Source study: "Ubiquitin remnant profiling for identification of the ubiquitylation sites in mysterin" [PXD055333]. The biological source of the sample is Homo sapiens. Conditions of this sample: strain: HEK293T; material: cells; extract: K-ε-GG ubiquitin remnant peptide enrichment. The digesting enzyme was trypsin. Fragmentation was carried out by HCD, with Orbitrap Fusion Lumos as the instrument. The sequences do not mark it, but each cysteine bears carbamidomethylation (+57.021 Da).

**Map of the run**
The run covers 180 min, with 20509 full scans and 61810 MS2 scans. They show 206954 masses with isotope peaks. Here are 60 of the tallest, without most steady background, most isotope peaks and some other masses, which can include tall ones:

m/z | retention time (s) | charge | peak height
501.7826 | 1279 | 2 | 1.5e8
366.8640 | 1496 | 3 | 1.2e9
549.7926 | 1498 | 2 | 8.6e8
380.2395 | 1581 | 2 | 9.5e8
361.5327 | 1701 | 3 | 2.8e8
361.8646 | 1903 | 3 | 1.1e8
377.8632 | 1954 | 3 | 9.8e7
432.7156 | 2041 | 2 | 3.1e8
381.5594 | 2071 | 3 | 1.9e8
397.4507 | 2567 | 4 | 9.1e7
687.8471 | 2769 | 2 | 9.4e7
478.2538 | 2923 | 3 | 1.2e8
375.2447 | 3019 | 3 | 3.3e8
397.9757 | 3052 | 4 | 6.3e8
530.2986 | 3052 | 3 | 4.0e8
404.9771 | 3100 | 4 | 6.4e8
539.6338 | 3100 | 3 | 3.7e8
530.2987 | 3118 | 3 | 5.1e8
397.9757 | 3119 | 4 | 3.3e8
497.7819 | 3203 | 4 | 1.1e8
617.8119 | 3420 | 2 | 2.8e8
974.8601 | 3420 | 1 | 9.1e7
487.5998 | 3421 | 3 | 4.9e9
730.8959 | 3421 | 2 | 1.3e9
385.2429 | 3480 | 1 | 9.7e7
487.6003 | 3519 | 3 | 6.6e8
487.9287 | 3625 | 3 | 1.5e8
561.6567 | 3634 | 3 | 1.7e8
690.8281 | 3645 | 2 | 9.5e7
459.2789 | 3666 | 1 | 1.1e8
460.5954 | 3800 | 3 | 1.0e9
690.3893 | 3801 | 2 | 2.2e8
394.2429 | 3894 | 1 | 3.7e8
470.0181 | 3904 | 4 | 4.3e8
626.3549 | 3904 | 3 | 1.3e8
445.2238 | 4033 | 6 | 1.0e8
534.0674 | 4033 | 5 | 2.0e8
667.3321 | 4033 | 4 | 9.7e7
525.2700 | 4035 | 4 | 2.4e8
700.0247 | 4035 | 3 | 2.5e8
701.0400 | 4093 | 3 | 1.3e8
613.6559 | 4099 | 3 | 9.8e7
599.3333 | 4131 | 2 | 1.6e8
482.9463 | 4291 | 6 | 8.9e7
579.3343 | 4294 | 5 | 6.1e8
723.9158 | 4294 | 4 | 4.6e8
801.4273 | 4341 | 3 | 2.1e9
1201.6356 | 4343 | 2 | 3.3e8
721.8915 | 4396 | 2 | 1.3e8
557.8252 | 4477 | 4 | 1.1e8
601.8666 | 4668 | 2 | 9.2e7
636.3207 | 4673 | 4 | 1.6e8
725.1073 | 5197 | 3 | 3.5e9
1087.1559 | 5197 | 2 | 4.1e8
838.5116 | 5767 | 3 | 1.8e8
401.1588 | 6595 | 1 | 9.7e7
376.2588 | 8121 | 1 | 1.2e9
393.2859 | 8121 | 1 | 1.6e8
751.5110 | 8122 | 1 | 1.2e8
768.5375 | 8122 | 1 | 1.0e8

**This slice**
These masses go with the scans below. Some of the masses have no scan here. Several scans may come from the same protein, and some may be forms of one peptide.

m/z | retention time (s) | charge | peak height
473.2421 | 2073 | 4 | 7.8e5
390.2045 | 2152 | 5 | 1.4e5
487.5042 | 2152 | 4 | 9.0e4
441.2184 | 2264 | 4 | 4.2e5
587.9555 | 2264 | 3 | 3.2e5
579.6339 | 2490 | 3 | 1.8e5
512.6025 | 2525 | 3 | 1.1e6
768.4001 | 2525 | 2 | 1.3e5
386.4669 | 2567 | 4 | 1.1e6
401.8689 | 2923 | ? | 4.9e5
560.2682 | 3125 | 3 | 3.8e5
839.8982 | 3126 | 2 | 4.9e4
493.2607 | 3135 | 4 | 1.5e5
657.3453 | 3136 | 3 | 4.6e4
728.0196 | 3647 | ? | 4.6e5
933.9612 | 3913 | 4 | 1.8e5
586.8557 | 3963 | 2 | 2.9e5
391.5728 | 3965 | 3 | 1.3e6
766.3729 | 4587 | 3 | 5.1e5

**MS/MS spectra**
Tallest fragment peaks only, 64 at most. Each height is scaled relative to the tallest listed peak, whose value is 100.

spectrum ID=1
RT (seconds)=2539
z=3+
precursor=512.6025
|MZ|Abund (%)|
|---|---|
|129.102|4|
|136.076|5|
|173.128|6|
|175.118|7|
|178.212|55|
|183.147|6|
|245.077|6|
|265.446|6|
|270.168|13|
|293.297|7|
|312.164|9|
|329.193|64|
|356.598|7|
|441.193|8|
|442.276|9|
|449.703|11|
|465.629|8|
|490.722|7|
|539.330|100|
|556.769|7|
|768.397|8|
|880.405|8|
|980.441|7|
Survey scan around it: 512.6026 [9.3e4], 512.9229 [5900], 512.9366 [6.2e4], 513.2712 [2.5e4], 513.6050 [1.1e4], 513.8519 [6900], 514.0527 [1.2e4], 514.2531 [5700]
Explained peaks:
175.118 → y1+ +R
329.193 → y3+ +PG
442.276 → y4+ +L
539.330 → y5+ +P
270.168 → y5++
768.397 → b6+
312.164 → y3-NH3+
980.441 → b8-NH3+
490.722 → b8-NH3++
ID: VPSK(+114.04)NQNDPLPGR 90%
Protein: Cold shock domain-containing protein E1 (CSDE1, O75534)

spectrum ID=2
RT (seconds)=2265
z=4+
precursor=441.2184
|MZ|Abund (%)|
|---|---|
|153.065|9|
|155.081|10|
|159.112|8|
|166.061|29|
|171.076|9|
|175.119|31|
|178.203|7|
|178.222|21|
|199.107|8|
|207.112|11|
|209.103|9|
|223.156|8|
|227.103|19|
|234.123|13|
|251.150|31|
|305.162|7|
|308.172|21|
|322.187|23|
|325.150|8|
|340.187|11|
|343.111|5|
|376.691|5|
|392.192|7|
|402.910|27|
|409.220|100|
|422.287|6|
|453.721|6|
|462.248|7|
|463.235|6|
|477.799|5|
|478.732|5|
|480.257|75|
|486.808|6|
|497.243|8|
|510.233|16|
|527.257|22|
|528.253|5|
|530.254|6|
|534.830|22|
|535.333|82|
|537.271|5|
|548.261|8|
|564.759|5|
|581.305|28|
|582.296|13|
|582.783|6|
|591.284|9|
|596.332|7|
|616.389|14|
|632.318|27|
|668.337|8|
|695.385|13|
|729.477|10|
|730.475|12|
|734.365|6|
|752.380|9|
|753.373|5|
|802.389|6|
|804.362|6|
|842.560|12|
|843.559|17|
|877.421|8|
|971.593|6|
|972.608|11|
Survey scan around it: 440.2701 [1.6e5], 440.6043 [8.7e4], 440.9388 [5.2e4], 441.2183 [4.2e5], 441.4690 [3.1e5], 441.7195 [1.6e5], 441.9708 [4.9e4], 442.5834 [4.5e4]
Explained peaks:
175.119 → y1+ +R
322.187 → y2+ +F
409.220 → y3+ +S
480.257 → y4+ +A
581.305 → y5+ +T
668.337 → y6+ +S
308.172 → b3+ +VAH
510.233 → b5+ +SD
752.380 → b6+ +K(+114.04)
376.691 → b6++
453.721 → b8++ +PG
497.243 → b9++ +S
591.284 → b11++ +TS
305.162 → y2-NH3+
392.192 → y3-NH3+
462.248 → y4-H2O+
463.235 → y4-NH3+
734.365 → b6-H2O+
ID: VAHSDK(+114.04)PGSTSTASFR 99%
Protein: Vesicle-associated membrane protein-associated protein A (VAPA, Q9P0L0)

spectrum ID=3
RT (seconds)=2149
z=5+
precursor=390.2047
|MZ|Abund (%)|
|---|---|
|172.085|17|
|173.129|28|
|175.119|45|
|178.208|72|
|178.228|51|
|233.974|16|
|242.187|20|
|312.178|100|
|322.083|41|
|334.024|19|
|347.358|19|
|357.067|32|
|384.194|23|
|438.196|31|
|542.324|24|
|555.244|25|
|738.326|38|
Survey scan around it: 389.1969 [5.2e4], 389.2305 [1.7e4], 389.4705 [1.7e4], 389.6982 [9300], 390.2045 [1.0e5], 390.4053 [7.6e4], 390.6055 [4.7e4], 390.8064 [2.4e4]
Explained peaks:
175.119 → y1+ +R
312.178 → y2+ +H
172.085 → y4+++ +SD
738.326 → y6+ +SH
438.196 → y7++ +H
555.244 → y9++ +SF
242.187 → b2+ +KL
ID: KLPK(+114.04)GTVSFHSHSDHR 65%; or K(+114.04)LPKGTVSFHSHSDHR 25%
Protein: Cold shock domain-containing protein E1 (CSDE1, O75534)

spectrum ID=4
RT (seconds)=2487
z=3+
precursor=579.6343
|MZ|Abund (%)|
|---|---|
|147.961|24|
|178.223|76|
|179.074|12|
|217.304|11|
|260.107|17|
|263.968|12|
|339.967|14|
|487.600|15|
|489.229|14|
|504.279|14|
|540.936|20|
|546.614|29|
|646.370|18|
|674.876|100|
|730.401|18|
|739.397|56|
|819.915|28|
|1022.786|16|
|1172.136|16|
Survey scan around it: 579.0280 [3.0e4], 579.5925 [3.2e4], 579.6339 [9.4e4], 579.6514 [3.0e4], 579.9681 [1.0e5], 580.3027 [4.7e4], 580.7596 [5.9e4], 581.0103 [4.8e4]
Explained peaks:
646.370 → y11++
674.876 → y12++ +G
739.397 → y13++ +E
546.614 → y14+++ +C
260.107 → b2+ +VC
730.401 → y13-H2O++
ID: VCEGPK(+114.04)AVAAPRPDR 60%
Protein: Cold shock domain-containing protein E1 (CSDE1, O75534), if the peptide is right

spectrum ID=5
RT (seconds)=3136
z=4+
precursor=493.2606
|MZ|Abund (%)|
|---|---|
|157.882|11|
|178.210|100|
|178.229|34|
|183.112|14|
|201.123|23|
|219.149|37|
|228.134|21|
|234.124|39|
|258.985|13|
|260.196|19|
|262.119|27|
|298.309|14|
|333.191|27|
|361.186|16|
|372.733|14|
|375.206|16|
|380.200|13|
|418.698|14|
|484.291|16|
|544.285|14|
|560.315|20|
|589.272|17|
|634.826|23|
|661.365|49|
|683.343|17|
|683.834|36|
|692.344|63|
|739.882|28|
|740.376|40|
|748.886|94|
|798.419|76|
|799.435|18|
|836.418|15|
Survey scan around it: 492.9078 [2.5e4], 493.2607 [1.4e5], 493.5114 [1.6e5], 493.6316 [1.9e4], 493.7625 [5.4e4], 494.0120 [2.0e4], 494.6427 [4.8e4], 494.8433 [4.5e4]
Explained peaks:
333.191 → y3+ +SAR
560.315 → y6+ +GAV
661.365 → y7+ +T
798.419 → y8+ +H
634.826 → y11++ +NNK(+114.04)
692.344 → y12++ +D
748.886 → y13++ +I
228.134 → b2+ +IN
375.206 → b3+ +F
683.343 → y12-H2O++
683.834 → y12-NH3++
739.882 → y13-H2O++
740.376 → y13-NH3++
234.124 → NF-CO internal
262.119 → NF internal
361.186 → NFV internal
ID: INFVIDNNK(+114.04)HTGAVSAR 99%
Protein: Cold shock domain-containing protein E1 (CSDE1, O75534)

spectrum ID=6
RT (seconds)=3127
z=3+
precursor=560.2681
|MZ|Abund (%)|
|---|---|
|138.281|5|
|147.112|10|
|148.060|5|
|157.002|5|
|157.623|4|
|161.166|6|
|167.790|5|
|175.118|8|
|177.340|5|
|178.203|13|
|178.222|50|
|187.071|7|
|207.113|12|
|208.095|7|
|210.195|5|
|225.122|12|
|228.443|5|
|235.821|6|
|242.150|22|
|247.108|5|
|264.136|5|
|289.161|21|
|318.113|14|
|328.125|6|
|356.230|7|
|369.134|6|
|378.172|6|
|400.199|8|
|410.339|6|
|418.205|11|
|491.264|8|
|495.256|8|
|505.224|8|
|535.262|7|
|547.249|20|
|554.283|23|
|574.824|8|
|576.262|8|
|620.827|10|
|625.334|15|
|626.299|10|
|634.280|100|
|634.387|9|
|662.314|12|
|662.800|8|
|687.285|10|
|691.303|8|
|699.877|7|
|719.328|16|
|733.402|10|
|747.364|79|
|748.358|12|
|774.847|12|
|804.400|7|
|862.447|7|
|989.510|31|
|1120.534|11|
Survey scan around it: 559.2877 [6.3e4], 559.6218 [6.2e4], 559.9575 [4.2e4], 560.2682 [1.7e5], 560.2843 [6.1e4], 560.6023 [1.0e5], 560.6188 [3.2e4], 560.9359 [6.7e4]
Explained peaks:
175.118 → y1+ +R
289.161 → y2+ +N
418.205 → y3+ +E
547.249 → y4+ +E
634.280 → y5+ +S
747.364 → y6+ +L
989.510 → y7+ +K(+114.04)
495.256 → y7++
1120.534 → y8+ +M
626.299 → y9++ +M
719.328 → y11++ +GE
242.150 → b2+ +LQ
400.199 → y3-H2O+
774.847 → y12-NH3++
225.122 → b2-NH3+
187.071 → GE internal
318.113 → GEM internal
356.230 → K(+114.04)L internal
505.224 → MMK(+114.04) internal
ID: LQGEMMK(+114.04)LSEENR 99%
Protein: Vesicle-associated membrane protein-associated protein A (VAPA, Q9P0L0)

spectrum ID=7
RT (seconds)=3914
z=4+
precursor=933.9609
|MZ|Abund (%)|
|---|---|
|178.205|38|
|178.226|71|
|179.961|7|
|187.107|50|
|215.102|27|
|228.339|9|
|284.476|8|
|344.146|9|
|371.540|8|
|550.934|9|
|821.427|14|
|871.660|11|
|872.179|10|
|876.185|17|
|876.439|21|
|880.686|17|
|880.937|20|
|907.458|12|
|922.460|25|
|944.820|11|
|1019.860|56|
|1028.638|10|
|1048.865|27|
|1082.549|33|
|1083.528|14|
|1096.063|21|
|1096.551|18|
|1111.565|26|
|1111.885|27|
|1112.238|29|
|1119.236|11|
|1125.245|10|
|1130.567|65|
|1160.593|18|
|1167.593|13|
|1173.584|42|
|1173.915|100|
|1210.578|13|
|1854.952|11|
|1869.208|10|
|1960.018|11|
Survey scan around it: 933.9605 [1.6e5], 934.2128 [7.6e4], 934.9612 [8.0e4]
Explained peaks:
821.427 → y13++
922.460 → y15++ +SD
1096.063 → y18++ +FSI
1160.593 → y19++ +E
944.820 → y24+++
1019.860 → y26+++ +PQ
1048.865 → y27+++ +S
1082.549 → y28+++ +T
1111.565 → y29+++ +S
1130.567 → y30+++ +G
1173.584 → y31+++ +E
215.102 → b2+ +DV
344.146 → b3+ +E
187.107 → a2+
1173.915 → y31+++ 13C
ID: DVEGSTSPQIGDKVEFSISDK(+114.04)QRPGQQVATCVR 90%
Protein: Cold shock domain-containing protein E1 (CSDE1, O75534)

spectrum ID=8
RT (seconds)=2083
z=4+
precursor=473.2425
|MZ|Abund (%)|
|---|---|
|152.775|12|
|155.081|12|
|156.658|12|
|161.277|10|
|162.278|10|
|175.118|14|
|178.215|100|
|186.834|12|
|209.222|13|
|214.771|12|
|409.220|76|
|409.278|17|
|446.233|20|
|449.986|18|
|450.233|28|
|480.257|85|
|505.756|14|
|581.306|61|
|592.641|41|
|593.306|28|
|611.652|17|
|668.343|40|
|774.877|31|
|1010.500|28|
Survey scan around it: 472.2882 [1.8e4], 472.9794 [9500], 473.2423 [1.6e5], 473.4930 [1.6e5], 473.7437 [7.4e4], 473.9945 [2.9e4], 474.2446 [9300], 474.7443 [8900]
Relative to scan 2, this peptide measures about 128.10 Da heavier. The peaks in common include that scan's y1+, y3+, y4+, y5+ and y6+.
Explained peaks:
175.118 → y1+ +R
409.220 → y3+ +SF
480.257 → y4+ +A
581.306 → y5+ +T
668.343 → y6+ +S
1010.500 → y10+
505.756 → y10++
774.877 → y15++
155.081 → PG internal
ID: K(+114.04)VAHSDKPGSTSTASFR 60%; or KVAHSDK(+114.04)PGSTSTASFR 25%
Protein: Vesicle-associated membrane protein-associated protein A (VAPA, Q9P0L0)

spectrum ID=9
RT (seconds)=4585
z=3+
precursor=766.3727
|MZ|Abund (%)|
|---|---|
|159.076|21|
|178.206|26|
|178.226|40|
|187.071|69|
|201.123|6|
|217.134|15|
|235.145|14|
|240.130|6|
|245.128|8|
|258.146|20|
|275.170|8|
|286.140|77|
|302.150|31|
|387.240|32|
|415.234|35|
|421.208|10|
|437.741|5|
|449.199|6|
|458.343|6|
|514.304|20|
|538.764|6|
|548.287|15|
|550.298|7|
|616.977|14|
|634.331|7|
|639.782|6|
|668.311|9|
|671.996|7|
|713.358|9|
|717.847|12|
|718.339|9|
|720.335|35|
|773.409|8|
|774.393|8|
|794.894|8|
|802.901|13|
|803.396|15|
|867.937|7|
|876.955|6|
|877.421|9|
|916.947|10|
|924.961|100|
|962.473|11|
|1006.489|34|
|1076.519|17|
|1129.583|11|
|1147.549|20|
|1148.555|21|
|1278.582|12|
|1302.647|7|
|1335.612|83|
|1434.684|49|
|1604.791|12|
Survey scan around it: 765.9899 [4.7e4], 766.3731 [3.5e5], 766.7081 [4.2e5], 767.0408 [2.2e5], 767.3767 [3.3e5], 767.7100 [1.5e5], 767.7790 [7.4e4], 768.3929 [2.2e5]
Explained peaks:
275.170 → y2+ +QK
548.287 → y4+ +CL
720.335 → y6+ +GD
962.473 → y7+ +K(+114.04)
1076.519 → y8+ +N
538.764 → y8++
1147.549 → y9+ +A
1278.582 → y10+ +M
1335.612 → y11+ +G
668.311 → y11++
1434.684 → y12+ +V
717.847 → y12++
774.393 → y13++ +I
1604.791 → y14+ +G
802.901 → y14++
924.961 → y16++ +PF
1006.489 → y17++ +Y
187.071 → b2+ +GE
286.140 → b3+ +V
449.199 → b4+ +Y
159.076 → a2+
258.146 → a3+
421.208 → a4+
217.134 → PF-CO internal
245.128 → PF internal
302.150 → PFG internal
415.234 → PFGI internal
514.304 → PFGIV internal
803.396 → y14++ 13C
1148.555 → y9+ 13C
ID: GEVYPFGIVGMANK(+114.04)GDCLQK 99%
Protein: Cold shock domain-containing protein E1 (CSDE1, O75534)

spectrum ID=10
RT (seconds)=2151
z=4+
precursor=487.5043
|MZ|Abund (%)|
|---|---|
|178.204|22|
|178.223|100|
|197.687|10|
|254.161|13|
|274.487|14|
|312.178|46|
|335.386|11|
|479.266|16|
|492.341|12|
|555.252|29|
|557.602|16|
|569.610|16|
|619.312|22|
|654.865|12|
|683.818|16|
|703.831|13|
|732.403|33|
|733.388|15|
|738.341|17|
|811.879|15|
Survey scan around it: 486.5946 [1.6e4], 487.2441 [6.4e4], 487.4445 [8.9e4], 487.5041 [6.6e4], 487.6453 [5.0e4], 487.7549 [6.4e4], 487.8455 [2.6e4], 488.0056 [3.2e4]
Explained peaks:
312.178 → y2+ +HR
738.341 → y6+
555.252 → y9++ +SFH
683.818 → y12++ +GTV
ID: K(+114.04)LPKGTVSFHSHSDHR 60%; or KLPK(+114.04)GTVSFHSHSDHR 30%
Protein: Cold shock domain-containing protein E1 (CSDE1, O75534)

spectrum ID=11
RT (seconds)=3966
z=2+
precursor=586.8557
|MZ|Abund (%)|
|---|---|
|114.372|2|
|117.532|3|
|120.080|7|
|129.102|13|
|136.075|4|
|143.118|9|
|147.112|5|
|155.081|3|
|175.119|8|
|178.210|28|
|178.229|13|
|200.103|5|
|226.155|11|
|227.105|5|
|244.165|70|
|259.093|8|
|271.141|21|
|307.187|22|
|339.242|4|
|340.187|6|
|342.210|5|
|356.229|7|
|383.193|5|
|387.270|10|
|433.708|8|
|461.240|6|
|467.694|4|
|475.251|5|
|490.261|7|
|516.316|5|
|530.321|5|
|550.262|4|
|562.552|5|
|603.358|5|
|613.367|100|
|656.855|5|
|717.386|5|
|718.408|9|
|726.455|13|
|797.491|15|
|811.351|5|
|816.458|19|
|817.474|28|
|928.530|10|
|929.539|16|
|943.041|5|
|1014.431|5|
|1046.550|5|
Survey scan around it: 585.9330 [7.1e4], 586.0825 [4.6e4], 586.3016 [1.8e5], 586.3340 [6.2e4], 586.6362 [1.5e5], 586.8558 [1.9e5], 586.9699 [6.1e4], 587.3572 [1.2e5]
Explained peaks:
147.112 → y1+ +K
244.165 → y2+ +P
718.408 → y6+
817.474 → y7+ +V
530.321 → y8++ +K(+114.04)
356.229 → b2+ +IK(+114.04)
717.386 → b5+ +VDF
816.458 → b6+ +V
929.539 → b7+ +I
129.102 → y1-H2O+
226.155 → y2-H2O+
461.240 → VDFV internal
475.251 → DFVI internal
120.080 → imm F
ID: IK(+114.04)VDFVIPK 99%
Protein: Cold shock domain-containing protein E1 (CSDE1, O75534)

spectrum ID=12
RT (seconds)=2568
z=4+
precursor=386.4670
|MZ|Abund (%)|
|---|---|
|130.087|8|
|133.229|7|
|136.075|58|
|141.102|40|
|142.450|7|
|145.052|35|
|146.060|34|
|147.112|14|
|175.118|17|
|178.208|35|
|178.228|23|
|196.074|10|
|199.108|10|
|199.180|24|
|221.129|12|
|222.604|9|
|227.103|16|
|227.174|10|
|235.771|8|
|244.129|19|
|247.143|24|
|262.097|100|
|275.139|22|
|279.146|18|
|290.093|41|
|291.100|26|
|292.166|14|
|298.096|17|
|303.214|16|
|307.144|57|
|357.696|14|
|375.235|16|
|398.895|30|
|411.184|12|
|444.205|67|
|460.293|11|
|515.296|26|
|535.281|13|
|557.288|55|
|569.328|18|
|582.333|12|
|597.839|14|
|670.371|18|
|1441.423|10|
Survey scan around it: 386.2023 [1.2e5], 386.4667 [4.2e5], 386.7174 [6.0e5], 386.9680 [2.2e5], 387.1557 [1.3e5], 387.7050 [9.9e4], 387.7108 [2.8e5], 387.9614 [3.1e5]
Explained peaks:
147.112 → y1+ +K
307.144 → y2+ +C
444.205 → y3+ +H
222.604 → y3++
557.288 → y4+ +I
279.146 → y4++
670.371 → y5+ +I
569.328 → y9++
130.087 → y1-NH3+
411.184 → IHC internal
136.075 → imm Y
ID: K(+114.04)YPEKLIIHCK 50%; or KYPEK(+114.04)LIIHCK 50%
Protein: Myotubularin-related protein 12 (MTMR12, Q9C0I1)

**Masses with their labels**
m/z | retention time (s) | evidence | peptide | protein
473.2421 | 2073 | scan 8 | K(+114.04)VAHSDKPGSTSTASFR (site uncertain) | VAPA
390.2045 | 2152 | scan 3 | KLPK(+114.04)GTVSFHSHSDHR (site uncertain) | CSDE1
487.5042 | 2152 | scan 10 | K(+114.04)LPKGTVSFHSHSDHR (site uncertain) | CSDE1
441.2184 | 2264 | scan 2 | VAHSDK(+114.04)PGSTSTASFR | VAPA
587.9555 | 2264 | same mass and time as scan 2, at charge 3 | VAHSDK(+114.04)PGSTSTASFR | VAPA
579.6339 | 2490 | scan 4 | VCEGPK(+114.04)AVAAPRPDR (uncertain) | CSDE1, if the peptide is right
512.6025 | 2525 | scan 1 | VPSK(+114.04)NQNDPLPGR | CSDE1
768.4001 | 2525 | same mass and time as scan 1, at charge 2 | VPSK(+114.04)NQNDPLPGR | CSDE1
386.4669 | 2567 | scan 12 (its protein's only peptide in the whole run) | K(+114.04)YPEKLIIHCK (site uncertain) | MTMR12 (rests on one peptide)
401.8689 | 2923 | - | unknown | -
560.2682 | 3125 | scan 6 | LQGEMMK(+114.04)LSEENR | VAPA
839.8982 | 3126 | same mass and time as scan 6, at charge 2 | LQGEMMK(+114.04)LSEENR | VAPA
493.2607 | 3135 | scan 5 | INFVIDNNK(+114.04)HTGAVSAR | CSDE1
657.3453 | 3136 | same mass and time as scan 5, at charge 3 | INFVIDNNK(+114.04)HTGAVSAR | CSDE1
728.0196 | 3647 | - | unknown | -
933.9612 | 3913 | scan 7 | DVEGSTSPQIGDKVEFSISDK(+114.04)QRPGQQVATCVR | CSDE1
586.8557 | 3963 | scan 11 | IK(+114.04)VDFVIPK | CSDE1
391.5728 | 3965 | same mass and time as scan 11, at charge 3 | IK(+114.04)VDFVIPK | CSDE1
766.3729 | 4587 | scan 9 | GEVYPFGIVGMANK(+114.04)GDCLQK | CSDE1

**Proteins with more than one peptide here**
- Scans 1, 3, 5, 7, 9, 10 and 11: 6 peptides of Cold shock domain-containing protein E1 (CSDE1, O75534). These scans cover residues 158-174, 274-295, 412-427, 476-508 and 629-648 of its 798 residues. Scan 4 may belong here too.
- Scans 2, 6 and 8: 3 peptides of Vesicle-associated membrane protein-associated protein A (VAPA, Q9P0L0). These scans cover residues 182-194 and 205-221 of its 249 residues.